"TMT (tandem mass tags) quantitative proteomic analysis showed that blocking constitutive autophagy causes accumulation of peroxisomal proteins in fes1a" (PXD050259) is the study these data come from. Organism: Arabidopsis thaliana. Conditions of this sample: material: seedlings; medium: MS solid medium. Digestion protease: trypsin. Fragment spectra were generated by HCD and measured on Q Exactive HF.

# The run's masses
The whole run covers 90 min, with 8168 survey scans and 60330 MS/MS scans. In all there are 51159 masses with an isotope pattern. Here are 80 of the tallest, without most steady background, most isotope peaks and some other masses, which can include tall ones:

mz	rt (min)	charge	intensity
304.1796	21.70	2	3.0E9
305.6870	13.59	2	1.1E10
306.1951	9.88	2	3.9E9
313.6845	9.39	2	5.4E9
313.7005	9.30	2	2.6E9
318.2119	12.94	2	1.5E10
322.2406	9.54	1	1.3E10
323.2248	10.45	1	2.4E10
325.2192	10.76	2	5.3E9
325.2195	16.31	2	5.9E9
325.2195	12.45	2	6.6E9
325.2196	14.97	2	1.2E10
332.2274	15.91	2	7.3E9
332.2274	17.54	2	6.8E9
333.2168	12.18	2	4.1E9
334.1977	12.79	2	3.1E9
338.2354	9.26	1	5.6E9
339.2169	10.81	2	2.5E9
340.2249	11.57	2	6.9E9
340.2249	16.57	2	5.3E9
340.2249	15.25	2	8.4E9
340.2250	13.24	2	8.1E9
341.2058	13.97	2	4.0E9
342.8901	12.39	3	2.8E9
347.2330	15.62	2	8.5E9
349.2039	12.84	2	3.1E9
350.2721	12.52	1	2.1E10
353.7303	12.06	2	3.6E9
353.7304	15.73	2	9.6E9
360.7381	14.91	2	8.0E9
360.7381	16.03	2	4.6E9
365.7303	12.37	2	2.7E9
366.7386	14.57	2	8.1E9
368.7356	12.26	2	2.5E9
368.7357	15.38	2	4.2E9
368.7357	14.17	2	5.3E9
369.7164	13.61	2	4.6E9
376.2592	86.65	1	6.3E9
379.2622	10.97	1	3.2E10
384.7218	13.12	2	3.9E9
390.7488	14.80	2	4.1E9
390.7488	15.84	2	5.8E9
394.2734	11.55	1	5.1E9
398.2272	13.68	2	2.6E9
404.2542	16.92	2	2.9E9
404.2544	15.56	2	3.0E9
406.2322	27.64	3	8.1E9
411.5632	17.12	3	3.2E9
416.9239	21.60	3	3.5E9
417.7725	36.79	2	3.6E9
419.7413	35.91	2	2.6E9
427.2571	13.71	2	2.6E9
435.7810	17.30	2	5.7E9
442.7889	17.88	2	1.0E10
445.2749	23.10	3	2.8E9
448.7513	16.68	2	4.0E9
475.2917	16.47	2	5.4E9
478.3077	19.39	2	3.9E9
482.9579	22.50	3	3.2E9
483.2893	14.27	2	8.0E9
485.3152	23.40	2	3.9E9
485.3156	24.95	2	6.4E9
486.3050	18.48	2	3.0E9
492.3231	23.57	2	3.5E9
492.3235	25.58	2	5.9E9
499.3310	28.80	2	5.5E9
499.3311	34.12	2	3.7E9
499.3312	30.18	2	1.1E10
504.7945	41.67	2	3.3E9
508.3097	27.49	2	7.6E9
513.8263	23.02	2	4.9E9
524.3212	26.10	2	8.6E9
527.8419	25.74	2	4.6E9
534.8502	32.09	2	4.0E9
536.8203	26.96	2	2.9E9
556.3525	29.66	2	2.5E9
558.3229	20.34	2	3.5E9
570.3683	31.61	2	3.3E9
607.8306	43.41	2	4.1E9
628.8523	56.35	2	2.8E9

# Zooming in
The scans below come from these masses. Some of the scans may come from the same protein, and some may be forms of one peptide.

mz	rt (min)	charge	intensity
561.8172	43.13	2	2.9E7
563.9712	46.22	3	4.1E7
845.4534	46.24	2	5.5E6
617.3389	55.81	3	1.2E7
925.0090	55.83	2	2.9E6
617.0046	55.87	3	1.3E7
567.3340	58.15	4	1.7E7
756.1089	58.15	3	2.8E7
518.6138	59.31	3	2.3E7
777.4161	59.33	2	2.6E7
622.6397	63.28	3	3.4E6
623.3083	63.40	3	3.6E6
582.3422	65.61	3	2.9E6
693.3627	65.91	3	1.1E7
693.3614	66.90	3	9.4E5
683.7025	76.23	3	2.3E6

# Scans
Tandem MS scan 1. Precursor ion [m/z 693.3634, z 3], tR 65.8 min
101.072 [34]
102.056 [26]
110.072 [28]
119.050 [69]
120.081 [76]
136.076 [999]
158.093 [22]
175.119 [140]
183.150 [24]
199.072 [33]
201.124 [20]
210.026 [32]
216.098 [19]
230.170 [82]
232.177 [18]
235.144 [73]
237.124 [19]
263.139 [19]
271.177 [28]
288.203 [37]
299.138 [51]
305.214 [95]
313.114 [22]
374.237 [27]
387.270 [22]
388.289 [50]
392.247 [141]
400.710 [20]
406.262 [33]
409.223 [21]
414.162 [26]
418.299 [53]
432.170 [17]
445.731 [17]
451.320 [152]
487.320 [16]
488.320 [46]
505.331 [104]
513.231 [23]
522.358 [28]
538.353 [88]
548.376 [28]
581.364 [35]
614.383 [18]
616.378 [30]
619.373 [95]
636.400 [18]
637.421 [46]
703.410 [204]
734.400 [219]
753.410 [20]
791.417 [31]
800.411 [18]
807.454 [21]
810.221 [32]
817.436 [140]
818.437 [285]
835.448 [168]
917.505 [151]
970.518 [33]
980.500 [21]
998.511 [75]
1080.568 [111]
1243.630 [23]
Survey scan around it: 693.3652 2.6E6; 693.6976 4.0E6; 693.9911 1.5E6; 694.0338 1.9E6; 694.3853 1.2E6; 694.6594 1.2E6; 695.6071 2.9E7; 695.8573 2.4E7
Interpretation: [TMTpro]-SLNDTYYVDSQTVLR, 0.99
Protein: Phenylalanine--tRNA ligase, chloroplastic/mitochondrial (At3g58140, Q94K73)
Fragment assignments: 175.12 [y1 +R]; 288.20 [y2 +L]; 387.27 [y3 +V]; 488.32 [y4 +T]; 616.38 [y5 +Q]; 703.41 [y6 +S]; 818.44 [y7 +D]; 917.51 [y8 +V]; 1080.57 [y9 +Y]; 1243.63 [y10 +Y]; 392.25 [b1 +[TMTpro]-S]; 505.33 [b2 +L]; 619.37 [b3 +N]; 734.40 [b4 +D]; 835.45 [b5 +T]; 998.51 [b6 +Y]; 158.09 [y1-NH3]; 271.18 [y2-NH3]; 487.32 [b2-H2O]; 817.44 [b5-H2O]; 980.50 [b6-H2O]; 807.45 [a5]; 970.52 [a6]; 201.12 [int(TV)]; 216.10 [int(SQ)]; 235.14 [int(YV-CO)]; 263.14 [int(YV)]; 432.17 [int(DSQT)]; 101.07 [Q immonium]; 136.08 [Y immonium]; 305.21 [cleaved tag]

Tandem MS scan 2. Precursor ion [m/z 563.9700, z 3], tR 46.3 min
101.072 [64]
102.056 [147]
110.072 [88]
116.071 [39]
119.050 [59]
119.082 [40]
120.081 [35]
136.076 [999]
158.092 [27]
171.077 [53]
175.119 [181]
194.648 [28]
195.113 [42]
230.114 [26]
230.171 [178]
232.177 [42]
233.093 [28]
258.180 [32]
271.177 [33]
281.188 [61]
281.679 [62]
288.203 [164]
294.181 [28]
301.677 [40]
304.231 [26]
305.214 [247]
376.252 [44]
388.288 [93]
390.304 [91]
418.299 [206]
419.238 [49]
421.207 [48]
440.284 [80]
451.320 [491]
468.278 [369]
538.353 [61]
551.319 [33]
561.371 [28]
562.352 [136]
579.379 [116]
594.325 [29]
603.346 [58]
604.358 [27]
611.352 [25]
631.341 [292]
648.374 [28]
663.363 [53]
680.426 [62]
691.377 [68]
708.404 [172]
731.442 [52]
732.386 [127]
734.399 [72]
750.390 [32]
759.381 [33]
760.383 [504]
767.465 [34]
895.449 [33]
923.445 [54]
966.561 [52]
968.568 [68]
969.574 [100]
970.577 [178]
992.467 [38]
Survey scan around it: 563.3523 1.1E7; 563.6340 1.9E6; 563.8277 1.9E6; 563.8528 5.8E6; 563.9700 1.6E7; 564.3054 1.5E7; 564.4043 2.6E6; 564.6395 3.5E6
Interpretation: [TMTpro]-YYEYSTQK[TMTpro], 0.99
Protein: Coatomer subunit alpha-2 (At2g21390, Q9SJT9)
Fragment assignments: 451.32 [y1 +K[TMTpro]]; 579.38 [y2 +Q]; 680.43 [y3 +T]; 767.47 [y4 +S]; 468.28 [b1 +[TMTpro]-Y]; 631.34 [b2 +Y]; 760.38 [b3 +E]; 923.45 [b4 +Y]; 561.37 [y2-H2O]; 562.35 [y2-NH3]; 281.68 [y2-NH3 2+]; 992.47 [b5-H2O]; 440.28 [a1]; 603.35 [a2]; 732.39 [a3]; 895.45 [a4]; 230.11 [int(TQ)]; 101.07 [Q immonium]; 102.06 [E immonium]; 136.08 [Y immonium]; 305.21 [cleaved tag]

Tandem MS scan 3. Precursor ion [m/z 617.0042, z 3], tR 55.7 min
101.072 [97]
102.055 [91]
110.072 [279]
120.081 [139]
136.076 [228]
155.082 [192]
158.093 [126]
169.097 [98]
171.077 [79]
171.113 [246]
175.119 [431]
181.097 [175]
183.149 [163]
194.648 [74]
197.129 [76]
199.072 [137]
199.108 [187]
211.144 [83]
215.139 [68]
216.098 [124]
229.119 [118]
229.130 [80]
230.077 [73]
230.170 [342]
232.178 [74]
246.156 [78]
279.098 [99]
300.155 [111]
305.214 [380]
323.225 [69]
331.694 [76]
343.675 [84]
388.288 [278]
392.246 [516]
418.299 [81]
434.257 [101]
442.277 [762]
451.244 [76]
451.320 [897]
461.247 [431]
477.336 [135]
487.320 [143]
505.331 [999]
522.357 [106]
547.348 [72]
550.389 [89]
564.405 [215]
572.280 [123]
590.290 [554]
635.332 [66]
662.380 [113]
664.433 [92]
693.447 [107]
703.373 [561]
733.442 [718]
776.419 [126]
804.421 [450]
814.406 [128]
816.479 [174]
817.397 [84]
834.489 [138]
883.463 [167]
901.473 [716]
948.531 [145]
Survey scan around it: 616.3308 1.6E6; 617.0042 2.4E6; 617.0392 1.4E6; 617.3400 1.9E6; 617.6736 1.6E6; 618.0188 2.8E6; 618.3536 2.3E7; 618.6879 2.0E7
Interpretation: [TMTpro]-SLLDTNPTIESQAR, 0.99
Protein: Coatomer subunit alpha-2 (At2g21390, Q9SJT9)
Fragment assignments: 175.12 [y1 +R]; 246.16 [y2 +A]; 461.25 [y4 +SQ]; 590.29 [y5 +E]; 703.37 [y6 +I]; 804.42 [y7 +T]; 901.47 [y8 +P]; 451.24 [y8 2+]; 392.25 [b1 +[TMTpro]-S]; 505.33 [b2 +L]; 733.44 [b4 +LD]; 834.49 [b5 +T]; 948.53 [b6 +N]; 158.09 [y1-NH3]; 229.13 [y2-NH3]; 572.28 [y5-H2O]; 343.68 [y6-NH3 2+]; 883.46 [y8-H2O]; 487.32 [b2-H2O]; 816.48 [b5-H2O]; 477.34 [a2]; 171.11 [int(PT-CO)]; 181.10 [int(PT-H2O)]; 197.13 [int(TI-H2O)]; 199.11 [int(PT)]; 215.14 [int(TI)]; 216.10 [int(TN)]; 229.12 [int(LD)]; 101.07 [Q immonium]; 102.06 [E immonium]; 305.21 [cleaved tag]

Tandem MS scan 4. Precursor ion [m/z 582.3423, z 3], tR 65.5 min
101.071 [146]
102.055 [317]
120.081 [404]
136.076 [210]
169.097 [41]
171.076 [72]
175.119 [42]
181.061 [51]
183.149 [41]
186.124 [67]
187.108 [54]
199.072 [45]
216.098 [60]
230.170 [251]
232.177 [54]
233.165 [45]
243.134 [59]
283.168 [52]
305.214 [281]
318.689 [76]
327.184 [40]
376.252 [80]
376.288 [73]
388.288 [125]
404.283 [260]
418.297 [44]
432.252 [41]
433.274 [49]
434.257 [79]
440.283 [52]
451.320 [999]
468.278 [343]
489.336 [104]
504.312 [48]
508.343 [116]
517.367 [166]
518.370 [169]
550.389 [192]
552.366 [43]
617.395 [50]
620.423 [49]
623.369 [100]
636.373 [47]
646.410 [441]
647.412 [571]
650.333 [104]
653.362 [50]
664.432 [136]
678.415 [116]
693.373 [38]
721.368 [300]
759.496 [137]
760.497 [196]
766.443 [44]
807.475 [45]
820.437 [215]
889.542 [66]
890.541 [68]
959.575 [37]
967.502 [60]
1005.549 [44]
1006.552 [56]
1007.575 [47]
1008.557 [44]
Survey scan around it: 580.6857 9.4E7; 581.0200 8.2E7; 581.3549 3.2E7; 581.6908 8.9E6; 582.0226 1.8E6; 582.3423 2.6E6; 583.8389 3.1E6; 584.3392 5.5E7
Interpretation: [TMTpro]-ESEAVFINVK[TMTpro] via the M+1 peak, 0.99
Protein: AAA+ ATPase domain-containing protein (At5g53540, A0A654GAV3)
Fragment assignments: 451.32 [y1 +K[TMTpro]]; 550.39 [y2 +V]; 664.43 [y3 +N]; 434.26 [b1 +[TMTpro]-E]; 650.33 [b3 +SE]; 721.37 [b4 +A]; 820.44 [b5 +V]; 967.50 [b6 +F]; 693.37 [a4]; 102.06 [E immonium]; 120.08 [F immonium]; 305.21 [cleaved tag]

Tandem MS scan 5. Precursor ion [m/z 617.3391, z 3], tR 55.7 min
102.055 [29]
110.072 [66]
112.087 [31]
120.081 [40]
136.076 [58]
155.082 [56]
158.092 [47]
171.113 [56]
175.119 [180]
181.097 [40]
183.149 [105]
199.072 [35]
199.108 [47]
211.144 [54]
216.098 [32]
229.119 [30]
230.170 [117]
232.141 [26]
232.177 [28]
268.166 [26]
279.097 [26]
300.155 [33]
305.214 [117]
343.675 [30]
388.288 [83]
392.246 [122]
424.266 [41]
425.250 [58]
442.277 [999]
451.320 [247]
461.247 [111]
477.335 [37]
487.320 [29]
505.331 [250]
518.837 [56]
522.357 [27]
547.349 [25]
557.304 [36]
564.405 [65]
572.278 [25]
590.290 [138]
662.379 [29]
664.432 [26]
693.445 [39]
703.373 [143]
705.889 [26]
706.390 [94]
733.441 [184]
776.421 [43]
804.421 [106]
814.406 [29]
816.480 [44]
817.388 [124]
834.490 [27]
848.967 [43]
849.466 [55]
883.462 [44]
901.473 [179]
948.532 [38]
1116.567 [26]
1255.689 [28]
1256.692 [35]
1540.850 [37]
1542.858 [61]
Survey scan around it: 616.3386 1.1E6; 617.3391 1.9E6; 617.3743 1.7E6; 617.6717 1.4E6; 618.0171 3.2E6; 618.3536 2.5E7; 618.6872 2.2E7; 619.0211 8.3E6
Interpretation: [TMTpro]-SLLDTNPTIESQAR via the M+1 peak, 0.99
Protein: Coatomer subunit alpha-2 (At2g21390, Q9SJT9)
Fragment assignments: 175.12 [y1 +R]; 461.25 [y4 +SQA]; 590.29 [y5 +E]; 703.37 [y6 +I]; 804.42 [y7 +T]; 901.47 [y8 +P]; 1116.57 [y10 +TN]; 392.25 [b1 +[TMTpro]-S]; 505.33 [b2 +L]; 733.44 [b4 +LD]; 834.49 [b5 +T]; 948.53 [b6 +N]; 158.09 [y1-NH3]; 572.28 [y5-H2O]; 343.68 [y6-NH3 2+]; 883.46 [y8-H2O]; 487.32 [b2-H2O]; 816.48 [b5-H2O]; 477.34 [a2]; 102.06 [E immonium]; 112.09 [R-NH3 immonium]; 305.21 [cleaved tag]

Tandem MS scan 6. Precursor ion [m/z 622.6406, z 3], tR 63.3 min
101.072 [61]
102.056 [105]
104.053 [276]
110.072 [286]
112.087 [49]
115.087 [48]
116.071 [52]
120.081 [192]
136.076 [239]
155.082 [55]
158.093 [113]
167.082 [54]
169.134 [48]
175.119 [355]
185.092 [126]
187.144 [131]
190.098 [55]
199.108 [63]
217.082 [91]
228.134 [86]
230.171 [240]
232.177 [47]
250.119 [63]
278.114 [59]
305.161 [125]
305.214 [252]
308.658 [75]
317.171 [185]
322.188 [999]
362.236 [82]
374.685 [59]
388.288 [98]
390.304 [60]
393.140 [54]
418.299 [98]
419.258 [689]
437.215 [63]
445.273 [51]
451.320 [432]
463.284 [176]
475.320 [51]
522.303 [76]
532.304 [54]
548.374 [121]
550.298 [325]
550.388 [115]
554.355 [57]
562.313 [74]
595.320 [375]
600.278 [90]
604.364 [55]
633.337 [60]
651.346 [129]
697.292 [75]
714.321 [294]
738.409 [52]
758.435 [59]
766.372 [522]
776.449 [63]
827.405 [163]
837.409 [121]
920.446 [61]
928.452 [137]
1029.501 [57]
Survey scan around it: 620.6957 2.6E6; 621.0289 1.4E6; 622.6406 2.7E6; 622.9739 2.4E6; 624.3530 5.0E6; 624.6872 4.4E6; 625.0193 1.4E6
Interpretation: [TMTpro]-NMTDATTLNYDFR, 0.99
Protein: Coatomer subunit alpha-2 (At2g21390, Q9SJT9)
Fragment assignments: 175.12 [y1 +R]; 322.19 [y2 +F]; 437.22 [y3 +D]; 600.28 [y4 +Y]; 714.32 [y5 +N]; 827.41 [y6 +L]; 928.45 [y7 +T]; 1029.50 [y8 +T]; 419.26 [b1 +[TMTpro]-N]; 550.30 [b2 +M]; 651.35 [b3 +T]; 766.37 [b4 +D]; 837.41 [b5 +A]; 158.09 [y1-NH3]; 305.16 [y2-NH3]; 697.29 [y5-NH3]; 633.34 [b3-H2O]; 920.45 [b6-H2O]; 522.30 [a2]; 217.08 [int(TD)]; 228.13 [int(LN)]; 250.12 [int(NY-CO)]; 278.11 [int(NY)]; 393.14 [int(NYD)]; 104.05 [M immonium]; 112.09 [R-NH3 immonium]; 120.08 [F immonium]; 136.08 [Y immonium]; 305.21 [cleaved tag]

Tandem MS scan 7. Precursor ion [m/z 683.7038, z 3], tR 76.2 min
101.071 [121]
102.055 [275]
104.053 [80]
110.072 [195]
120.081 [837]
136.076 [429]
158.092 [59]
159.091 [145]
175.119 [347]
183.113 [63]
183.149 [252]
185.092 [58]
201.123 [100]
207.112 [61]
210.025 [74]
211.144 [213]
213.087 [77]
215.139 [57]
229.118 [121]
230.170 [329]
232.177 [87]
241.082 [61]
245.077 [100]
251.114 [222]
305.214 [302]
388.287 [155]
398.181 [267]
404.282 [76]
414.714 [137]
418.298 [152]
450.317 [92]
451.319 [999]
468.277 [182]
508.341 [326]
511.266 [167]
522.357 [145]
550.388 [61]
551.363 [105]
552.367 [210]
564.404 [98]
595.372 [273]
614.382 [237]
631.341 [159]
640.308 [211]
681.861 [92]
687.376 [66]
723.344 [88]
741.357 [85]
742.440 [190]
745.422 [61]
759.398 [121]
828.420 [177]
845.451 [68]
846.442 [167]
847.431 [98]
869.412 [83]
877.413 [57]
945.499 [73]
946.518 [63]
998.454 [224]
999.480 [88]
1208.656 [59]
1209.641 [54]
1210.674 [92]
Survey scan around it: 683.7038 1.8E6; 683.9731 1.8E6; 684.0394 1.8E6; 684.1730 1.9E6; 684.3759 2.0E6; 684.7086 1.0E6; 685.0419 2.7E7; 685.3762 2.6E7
Interpretation: [Acetyl]-AHFLETQEPLVFSGK[TMTpro], 0.99
Protein: Methionine gamma-lyase (MGL, Q9SGU9)
Fragment assignments: 451.32 [y1 +K[TMTpro]]; 508.34 [y2 +G]; 595.37 [y3 +S]; 742.44 [y4 +F]; 251.11 [b2 +[Acetyl]-AH]; 398.18 [b3 +F]; 511.27 [b4 +L]; 640.31 [b5 +E]; 741.36 [b6 +T]; 869.41 [b7 +Q]; 998.45 [b8 +E]; 723.34 [b6-H2O]; 101.07 [Q immonium]; 102.06 [E immonium]; 110.07 [H immonium]; 120.08 [F immonium]; 305.21 [cleaved tag]

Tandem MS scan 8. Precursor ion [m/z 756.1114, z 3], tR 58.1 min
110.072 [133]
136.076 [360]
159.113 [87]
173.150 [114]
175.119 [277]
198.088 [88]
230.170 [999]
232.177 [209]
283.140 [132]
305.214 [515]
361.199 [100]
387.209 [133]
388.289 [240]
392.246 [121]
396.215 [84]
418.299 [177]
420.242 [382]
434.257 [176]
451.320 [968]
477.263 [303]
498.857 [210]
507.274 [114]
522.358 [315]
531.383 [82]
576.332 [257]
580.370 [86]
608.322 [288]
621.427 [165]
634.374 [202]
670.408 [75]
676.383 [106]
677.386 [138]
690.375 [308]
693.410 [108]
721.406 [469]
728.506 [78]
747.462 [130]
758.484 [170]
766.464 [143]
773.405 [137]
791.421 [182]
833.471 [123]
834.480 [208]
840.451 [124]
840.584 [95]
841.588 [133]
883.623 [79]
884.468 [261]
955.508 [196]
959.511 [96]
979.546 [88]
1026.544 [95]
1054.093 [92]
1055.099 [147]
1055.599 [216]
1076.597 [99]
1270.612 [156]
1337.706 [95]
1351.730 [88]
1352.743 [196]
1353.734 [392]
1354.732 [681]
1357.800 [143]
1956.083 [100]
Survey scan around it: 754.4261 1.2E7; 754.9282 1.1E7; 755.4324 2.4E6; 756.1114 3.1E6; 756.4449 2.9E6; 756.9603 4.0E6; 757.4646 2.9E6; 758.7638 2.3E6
Interpretation: [TMTpro]-DSTLYAAEDLK[TMTpro]K[TMTpro], 0.99
Protein: Phenylalanine--tRNA ligase, chloroplastic/mitochondrial (At3g58140, Q94K73)
Fragment assignments: 451.32 [y1 +K[TMTpro]]; 883.62 [y2 +K[TMTpro]]; 498.86 [y3 2+ +L]; 420.24 [b1 +[TMTpro]-D]; 507.27 [b2 +S]; 608.32 [b3 +T]; 721.41 [b4 +L]; 884.47 [b5 +Y]; 955.51 [b6 +A]; 1026.54 [b7 +A]; 1270.61 [b9 +ED]; 392.25 [a1]; 693.41 [a4]; 136.08 [Y immonium]; 305.21 [cleaved tag]

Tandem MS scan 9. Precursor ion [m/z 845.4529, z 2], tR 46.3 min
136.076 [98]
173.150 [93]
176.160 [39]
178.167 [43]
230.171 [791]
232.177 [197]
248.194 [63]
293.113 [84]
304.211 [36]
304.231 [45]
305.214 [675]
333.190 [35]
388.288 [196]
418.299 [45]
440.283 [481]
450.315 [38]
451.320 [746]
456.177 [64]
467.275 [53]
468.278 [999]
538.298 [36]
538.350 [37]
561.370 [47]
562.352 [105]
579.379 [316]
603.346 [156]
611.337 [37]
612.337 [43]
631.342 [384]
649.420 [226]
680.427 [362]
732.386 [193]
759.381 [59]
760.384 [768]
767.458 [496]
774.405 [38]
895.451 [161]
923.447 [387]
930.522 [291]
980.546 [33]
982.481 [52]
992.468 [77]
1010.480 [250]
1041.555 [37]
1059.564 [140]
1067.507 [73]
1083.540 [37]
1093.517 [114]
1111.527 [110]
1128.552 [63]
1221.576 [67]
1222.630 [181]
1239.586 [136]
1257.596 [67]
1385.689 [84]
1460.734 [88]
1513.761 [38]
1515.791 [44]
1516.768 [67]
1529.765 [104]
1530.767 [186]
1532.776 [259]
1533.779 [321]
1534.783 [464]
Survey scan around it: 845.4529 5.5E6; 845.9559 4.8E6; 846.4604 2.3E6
The same neutral mass as scan 2, in a different charge state and at about the same time. Shared peaks include scan 2's b1, b2, b3, b4, y1, y2, y3 and y4.
Interpretation: [TMTpro]-YYEYSTQK[TMTpro], 0.99
Protein: Coatomer subunit alpha-2 (At2g21390, Q9SJT9)
Fragment assignments: 451.32 [y1 +K[TMTpro]]; 579.38 [y2 +Q]; 680.43 [y3 +T]; 767.46 [y4 +S]; 930.52 [y5 +Y]; 1059.56 [y6 +E]; 1222.63 [y7 +Y]; 468.28 [b1 +[TMTpro]-Y]; 631.34 [b2 +Y]; 760.38 [b3 +E]; 923.45 [b4 +Y]; 1010.48 [b5 +S]; 1111.53 [b6 +T]; 1239.59 [b7 +Q]; 561.37 [y2-H2O]; 562.35 [y2-NH3]; 1041.56 [y6-H2O]; 992.47 [b5-H2O]; 1093.52 [b6-H2O]; 1221.58 [b7-H2O]; 440.28 [a1]; 603.35 [a2]; 732.39 [a3]; 895.45 [a4]; 982.48 [a5]; 1083.54 [a6]; 293.11 [int(YE)]; 456.18 [int(YEY)]; 136.08 [Y immonium]; 305.21 [cleaved tag]

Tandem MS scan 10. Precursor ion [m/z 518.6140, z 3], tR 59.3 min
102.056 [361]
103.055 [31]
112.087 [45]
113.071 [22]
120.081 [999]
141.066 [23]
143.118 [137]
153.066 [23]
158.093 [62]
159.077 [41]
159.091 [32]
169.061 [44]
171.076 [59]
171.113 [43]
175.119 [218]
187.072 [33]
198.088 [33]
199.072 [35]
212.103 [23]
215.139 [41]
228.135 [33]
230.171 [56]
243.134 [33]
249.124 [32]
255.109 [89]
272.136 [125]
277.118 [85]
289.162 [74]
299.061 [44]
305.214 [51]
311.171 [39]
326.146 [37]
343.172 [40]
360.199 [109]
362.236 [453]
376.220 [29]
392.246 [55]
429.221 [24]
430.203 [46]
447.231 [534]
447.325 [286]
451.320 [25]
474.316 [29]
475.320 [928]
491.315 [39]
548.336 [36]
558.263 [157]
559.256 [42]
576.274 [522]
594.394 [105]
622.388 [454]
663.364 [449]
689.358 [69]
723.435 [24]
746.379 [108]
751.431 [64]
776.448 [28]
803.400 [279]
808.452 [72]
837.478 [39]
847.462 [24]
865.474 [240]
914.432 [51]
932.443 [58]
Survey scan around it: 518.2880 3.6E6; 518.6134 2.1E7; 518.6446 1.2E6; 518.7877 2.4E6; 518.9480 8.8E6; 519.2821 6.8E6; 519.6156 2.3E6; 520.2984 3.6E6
Interpretation: [TMTpro]-GIFEGGLESANR, 0.99
Protein: Coatomer subunit alpha-2 (At2g21390, Q9SJT9)
Fragment assignments: 175.12 [y1 +R]; 289.16 [y2 +N]; 360.20 [y3 +A]; 447.23 [y4 +S]; 576.27 [y5 +E]; 689.36 [y6 +L]; 746.38 [y7 +G]; 803.40 [y8 +G]; 932.44 [y9 +E]; 362.24 [b1 +[TMTpro]-G]; 475.32 [b2 +I]; 622.39 [b3 +F]; 751.43 [b4 +E]; 808.45 [b5 +G]; 865.47 [b6 +G]; 158.09 [y1-NH3]; 272.14 [y2-NH3]; 343.17 [y3-NH3]; 429.22 [y4-H2O]; 430.20 [y4-NH3]; 558.26 [y5-H2O]; 914.43 [y9-H2O]; 847.46 [b6-H2O]; 447.33 [a2]; 594.39 [a3]; 723.44 [a4]; 837.48 [a6]; 141.07 [int(SA-H2O)]; 143.12 [int(GL-CO)]; 159.08 [int(SA)]; 169.06 [int(EG-H2O)]; 171.11 [int(GL)]; 187.07 [int(EG)]; 215.14 [int(LE-CO)]; 228.14 [int(GGL)]; 243.13 [int(LE)]; 249.12 [int(FE-CO)]; 277.12 [int(FE)]; 102.06 [E immonium]; 112.09 [R-NH3 immonium]; 120.08 [F immonium]; 305.21 [cleaved tag]

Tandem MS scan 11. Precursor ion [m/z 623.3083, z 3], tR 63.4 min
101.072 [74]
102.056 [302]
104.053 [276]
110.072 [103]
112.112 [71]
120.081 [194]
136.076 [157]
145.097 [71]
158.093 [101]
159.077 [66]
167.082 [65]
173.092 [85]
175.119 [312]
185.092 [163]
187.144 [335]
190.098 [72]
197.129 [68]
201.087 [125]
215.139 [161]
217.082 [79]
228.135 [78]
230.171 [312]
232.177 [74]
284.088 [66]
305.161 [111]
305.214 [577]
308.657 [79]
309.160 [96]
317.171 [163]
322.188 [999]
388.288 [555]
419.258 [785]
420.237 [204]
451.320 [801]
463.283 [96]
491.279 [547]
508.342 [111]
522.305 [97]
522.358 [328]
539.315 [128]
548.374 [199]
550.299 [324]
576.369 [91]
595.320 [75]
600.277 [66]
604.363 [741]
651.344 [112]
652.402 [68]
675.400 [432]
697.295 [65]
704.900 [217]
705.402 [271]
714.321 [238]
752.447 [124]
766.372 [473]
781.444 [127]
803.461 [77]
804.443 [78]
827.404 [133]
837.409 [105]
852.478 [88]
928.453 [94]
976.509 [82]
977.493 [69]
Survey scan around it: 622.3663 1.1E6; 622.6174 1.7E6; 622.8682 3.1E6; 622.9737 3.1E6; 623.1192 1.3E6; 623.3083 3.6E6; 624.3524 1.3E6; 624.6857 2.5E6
Interpretation: [TMTpro]-NMTDATTLNYDFR via the M+2 peak, 0.99
Protein: Coatomer subunit alpha-2 (At2g21390, Q9SJT9)
Fragment assignments: 175.12 [y1 +R]; 322.19 [y2 +F]; 600.28 [y4 +YD]; 714.32 [y5 +N]; 827.40 [y6 +L]; 928.45 [y7 +T]; 419.26 [b1 +[TMTpro]-N]; 550.30 [b2 +M]; 651.34 [b3 +T]; 766.37 [b4 +D]; 837.41 [b5 +A]; 158.09 [y1-NH3]; 305.16 [y2-NH3]; 697.30 [y5-NH3]; 522.31 [a2]; 104.05 [M immonium]; 120.08 [F immonium]; 136.08 [Y immonium]; 305.21 [cleaved tag]

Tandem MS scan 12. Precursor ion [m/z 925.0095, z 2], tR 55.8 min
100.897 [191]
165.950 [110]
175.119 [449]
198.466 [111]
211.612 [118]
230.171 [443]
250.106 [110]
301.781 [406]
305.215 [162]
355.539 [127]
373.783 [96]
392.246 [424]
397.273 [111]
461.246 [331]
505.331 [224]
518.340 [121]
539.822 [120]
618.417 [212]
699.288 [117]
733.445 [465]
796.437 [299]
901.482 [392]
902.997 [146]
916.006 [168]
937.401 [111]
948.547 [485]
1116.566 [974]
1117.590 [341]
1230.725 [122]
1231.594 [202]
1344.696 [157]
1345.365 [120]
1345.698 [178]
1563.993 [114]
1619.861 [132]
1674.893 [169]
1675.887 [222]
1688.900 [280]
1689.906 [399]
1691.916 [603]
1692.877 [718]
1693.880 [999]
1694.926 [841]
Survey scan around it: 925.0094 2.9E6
The same neutral mass as scan 3, at another charge and at about the same time. Shared peaks include scan 3's b1, b2, b4, b6, y1, y4 and y8.
Interpretation: [TMTpro]-SLLDTNPTIESQAR, 0.90
Protein: Coatomer subunit alpha-2 (At2g21390, Q9SJT9)
Fragment assignments: 175.12 [y1 +R]; 461.25 [y4 +SQA]; 901.48 [y8]; 1116.57 [y10 +TN]; 1231.59 [y11 +D]; 1344.70 [y12 +L]; 392.25 [b1 +[TMTpro]-S]; 505.33 [b2 +L]; 618.42 [b3 +L]; 733.45 [b4 +D]; 948.55 [b6 +TN]; 1674.89 [b13]; 916.01 [parent-H2O 2+]; 305.22 [cleaved tag]; 1345.70 [y12 iso1]; 1675.89 [b13 iso1]

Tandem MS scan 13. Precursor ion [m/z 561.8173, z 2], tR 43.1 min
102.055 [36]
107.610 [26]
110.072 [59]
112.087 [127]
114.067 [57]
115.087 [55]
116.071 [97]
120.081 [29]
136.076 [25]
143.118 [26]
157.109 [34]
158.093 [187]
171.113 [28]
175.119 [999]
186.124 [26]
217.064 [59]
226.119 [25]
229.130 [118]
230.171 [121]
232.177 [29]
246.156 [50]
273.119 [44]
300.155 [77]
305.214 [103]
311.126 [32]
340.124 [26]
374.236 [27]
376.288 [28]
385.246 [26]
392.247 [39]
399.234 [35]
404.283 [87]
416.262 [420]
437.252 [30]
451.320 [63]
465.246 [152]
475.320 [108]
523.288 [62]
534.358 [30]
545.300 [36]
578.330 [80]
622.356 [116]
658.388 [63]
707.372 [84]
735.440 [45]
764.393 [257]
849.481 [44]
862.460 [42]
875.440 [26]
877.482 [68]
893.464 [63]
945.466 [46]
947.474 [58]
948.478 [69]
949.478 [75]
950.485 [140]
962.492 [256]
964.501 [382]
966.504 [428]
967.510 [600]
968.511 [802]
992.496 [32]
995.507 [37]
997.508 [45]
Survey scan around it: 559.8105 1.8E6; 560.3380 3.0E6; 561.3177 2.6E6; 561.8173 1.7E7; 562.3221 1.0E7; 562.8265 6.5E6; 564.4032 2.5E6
Interpretation: [TMTpro]-C[Carbamidomethyl]LEGLAR, 0.99
Protein: Phenylalanine--tRNA ligase, chloroplastic/mitochondrial (At3g58140, Q94K73)
Fragment assignments: 175.12 [y1 +R]; 246.16 [y2 +A]; 416.26 [y4 +GL]; 545.30 [y5 +E]; 658.39 [y6 +L]; 465.25 [b1 +[TMTpro]-C[Carbamidomethyl]]; 578.33 [b2 +L]; 707.37 [b3 +E]; 764.39 [b4 +G]; 877.48 [b5 +L]; 157.11 [y1-H2O]; 158.09 [y1-NH3]; 229.13 [y2-NH3]; 399.23 [y4-NH3]; 437.25 [a1]; 849.48 [a5]; 300.16 [int(LEG)]; 102.06 [E immonium]; 112.09 [R-NH3 immonium]; 305.21 [cleaved tag]

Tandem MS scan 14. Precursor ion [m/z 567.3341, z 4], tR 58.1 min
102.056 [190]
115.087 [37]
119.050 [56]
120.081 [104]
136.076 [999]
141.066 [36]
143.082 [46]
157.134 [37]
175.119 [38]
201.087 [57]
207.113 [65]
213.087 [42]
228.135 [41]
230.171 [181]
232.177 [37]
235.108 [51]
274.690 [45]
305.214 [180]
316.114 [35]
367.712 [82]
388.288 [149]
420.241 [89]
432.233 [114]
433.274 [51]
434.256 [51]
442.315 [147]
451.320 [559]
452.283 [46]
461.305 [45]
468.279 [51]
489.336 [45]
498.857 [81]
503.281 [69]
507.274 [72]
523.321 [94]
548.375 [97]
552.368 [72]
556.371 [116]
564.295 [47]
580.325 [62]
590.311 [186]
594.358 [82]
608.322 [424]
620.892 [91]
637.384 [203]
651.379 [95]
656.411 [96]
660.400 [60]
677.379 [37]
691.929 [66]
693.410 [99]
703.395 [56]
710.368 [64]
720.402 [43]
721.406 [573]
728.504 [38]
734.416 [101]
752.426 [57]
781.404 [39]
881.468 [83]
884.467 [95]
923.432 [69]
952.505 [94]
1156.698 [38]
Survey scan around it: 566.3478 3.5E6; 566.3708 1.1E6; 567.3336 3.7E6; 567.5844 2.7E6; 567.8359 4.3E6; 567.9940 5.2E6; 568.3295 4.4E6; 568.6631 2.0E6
Same neutral mass as scan 8, at another charge and at about the same time. Recurring here: scan 8's b1, b2, b3, b4, b5, y1 and y3 2+.
Interpretation: [TMTpro]-DSTLYAAEDLK[TMTpro]K[TMTpro], 0.99
Protein: Phenylalanine--tRNA ligase, chloroplastic/mitochondrial (At3g58140, Q94K73)
Fragment assignments: 451.32 [y1 +K[TMTpro]]; 442.32 [y2 2+ +K[TMTpro]]; 498.86 [y3 2+ +L]; 556.37 [y4 2+ +D]; 620.89 [y5 2+ +E]; 656.41 [y6 2+ +A]; 691.93 [y7 2+ +A]; 420.24 [b1 +[TMTpro]-D]; 507.27 [b2 +S]; 608.32 [b3 +T]; 721.41 [b4 +L]; 884.47 [b5 +Y]; 590.31 [b3-H2O]; 703.40 [b4-H2O]; 580.33 [a3]; 693.41 [a4]; 115.09 [int(AA-CO)]; 143.08 [int(AA)]; 201.09 [int(AE)]; 207.11 [int(YA-CO)]; 235.11 [int(YA)]; 316.11 [int(AED)]; 102.06 [E immonium]; 136.08 [Y immonium]; 305.21 [cleaved tag]

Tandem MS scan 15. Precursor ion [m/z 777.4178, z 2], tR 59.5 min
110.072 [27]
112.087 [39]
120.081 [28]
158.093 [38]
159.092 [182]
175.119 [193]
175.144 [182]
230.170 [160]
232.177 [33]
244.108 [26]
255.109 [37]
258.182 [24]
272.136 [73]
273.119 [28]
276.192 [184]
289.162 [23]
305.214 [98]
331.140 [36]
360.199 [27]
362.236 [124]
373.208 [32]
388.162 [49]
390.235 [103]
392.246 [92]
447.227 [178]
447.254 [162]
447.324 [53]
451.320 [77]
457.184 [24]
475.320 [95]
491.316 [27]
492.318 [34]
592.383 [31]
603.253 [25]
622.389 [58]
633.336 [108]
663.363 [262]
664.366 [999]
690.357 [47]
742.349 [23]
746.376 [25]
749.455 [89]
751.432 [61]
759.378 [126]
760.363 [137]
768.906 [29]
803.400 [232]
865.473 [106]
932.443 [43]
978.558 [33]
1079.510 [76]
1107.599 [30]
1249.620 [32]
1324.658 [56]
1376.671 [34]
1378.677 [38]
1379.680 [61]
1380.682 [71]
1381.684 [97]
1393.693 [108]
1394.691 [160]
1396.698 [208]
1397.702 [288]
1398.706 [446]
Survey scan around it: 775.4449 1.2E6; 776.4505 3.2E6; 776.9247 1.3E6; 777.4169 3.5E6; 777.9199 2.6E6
The same neutral mass as scan 10, in a different charge state and at about the same time. The peaks in common include that scan's b6, y1, y2, y3, y4, y7, y8 and y9.
Interpretation: [TMTpro]-GIFEGGLESANR, 0.99
Protein: Coatomer subunit alpha-2 (At2g21390, Q9SJT9)
Fragment assignments: 175.12 [y1 +R]; 289.16 [y2 +N]; 360.20 [y3 +A]; 447.23 [y4 +S]; 746.38 [y7 +GLE]; 803.40 [y8 +G]; 932.44 [y9 +E]; 1079.51 [y10 +F]; 362.24 [b1 +[TMTpro]-G]; 475.32 [b2 +I]; 622.39 [b3 +F]; 751.43 [b4 +E]; 865.47 [b6 +GG]; 978.56 [b7 +L]; 1107.60 [b8 +E]; 158.09 [y1-NH3]; 272.14 [y2-NH3]; 447.32 [a2]; 768.91 [parent-NH3 2+]; 255.11 [int(SAN-H2O)]; 273.12 [int(SAN)]; 112.09 [R-NH3 immonium]; 120.08 [F immonium]; 305.21 [cleaved tag]

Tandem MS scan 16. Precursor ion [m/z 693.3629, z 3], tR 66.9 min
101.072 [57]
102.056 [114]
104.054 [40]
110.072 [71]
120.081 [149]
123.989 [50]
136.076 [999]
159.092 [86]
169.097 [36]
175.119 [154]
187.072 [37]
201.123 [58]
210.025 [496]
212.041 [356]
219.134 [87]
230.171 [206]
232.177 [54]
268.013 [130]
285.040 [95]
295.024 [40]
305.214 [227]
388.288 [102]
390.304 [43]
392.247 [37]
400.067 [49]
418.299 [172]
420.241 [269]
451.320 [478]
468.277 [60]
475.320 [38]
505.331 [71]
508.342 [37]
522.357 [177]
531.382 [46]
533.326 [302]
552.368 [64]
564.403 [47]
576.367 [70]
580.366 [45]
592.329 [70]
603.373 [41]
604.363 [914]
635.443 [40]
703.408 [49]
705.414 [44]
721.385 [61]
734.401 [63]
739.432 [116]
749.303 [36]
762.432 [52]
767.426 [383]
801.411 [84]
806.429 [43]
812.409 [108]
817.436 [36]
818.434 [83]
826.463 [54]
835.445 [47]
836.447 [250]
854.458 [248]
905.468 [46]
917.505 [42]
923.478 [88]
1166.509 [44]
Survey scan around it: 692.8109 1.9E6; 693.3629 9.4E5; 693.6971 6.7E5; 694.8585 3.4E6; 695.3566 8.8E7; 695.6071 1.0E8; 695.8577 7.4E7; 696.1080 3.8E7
The same precursor as scan 1. Recurring here: that scan's b1, b2, b4, b5, y1, y6, y7 and y8.
Interpretation: [TMTpro]-SLNDTYYVDSQTVLR, 0.99
Protein: Phenylalanine--tRNA ligase, chloroplastic/mitochondrial (At3g58140, Q94K73)
Fragment assignments: 175.12 [y1 +R]; 703.41 [y6]; 818.43 [y7 +D]; 917.51 [y8 +V]; 392.25 [b1 +[TMTpro]-S]; 505.33 [b2 +L]; 734.40 [b4 +ND]; 835.45 [b5 +T]; 801.41 [y7-NH3]; 817.44 [b5-H2O]; 101.07 [Q immonium]; 136.08 [Y immonium]; 305.21 [cleaved tag]

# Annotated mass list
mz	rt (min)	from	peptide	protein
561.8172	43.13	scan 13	[TMTpro]-C[Carbamidomethyl]LEGLAR	At3g58140
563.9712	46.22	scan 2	[TMTpro]-YYEYSTQK[TMTpro]	At2g21390
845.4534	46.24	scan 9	[TMTpro]-YYEYSTQK[TMTpro]	At2g21390
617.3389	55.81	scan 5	[TMTpro]-SLLDTNPTIESQAR via the M+1 peak	At2g21390
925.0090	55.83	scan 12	[TMTpro]-SLLDTNPTIESQAR	At2g21390
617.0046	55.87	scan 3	[TMTpro]-SLLDTNPTIESQAR	At2g21390
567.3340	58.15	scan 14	[TMTpro]-DSTLYAAEDLK[TMTpro]K[TMTpro]	At3g58140
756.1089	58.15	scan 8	[TMTpro]-DSTLYAAEDLK[TMTpro]K[TMTpro]	At3g58140
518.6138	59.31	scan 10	[TMTpro]-GIFEGGLESANR	At2g21390
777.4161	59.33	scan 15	[TMTpro]-GIFEGGLESANR	At2g21390
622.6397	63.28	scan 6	[TMTpro]-NMTDATTLNYDFR	At2g21390
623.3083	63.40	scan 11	[TMTpro]-NMTDATTLNYDFR via the M+2 peak	At2g21390
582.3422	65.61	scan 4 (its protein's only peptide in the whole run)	[TMTpro]-ESEAVFINVK[TMTpro] via the M+1 peak	AAA+ ATPase domain-containing protein (A0A654GAV3) (rests on one peptide)
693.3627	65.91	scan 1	[TMTpro]-SLNDTYYVDSQTVLR	At3g58140
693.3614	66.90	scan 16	[TMTpro]-SLNDTYYVDSQTVLR	At3g58140
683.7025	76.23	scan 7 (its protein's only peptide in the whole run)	[Acetyl]-AHFLETQEPLVFSGK[TMTpro]	MGL (rests on one peptide)

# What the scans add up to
- Scans 1, 8, 13, 14 and 16: 3 peptides of Phenylalanine--tRNA ligase, chloroplastic/mitochondrial (At3g58140, Q94K73). These scans cover residues 145-159 and 217-235 of its 429 residues.
- Scans 2, 3, 5, 6, 9, 10, 11, 12 and 15: 4 peptides of Coatomer subunit alpha-2 (At2g21390, Q9SJT9). These scans cover residues 342-349, 816-827, 1120-1133 and 1145-1157 of its 1218 residues.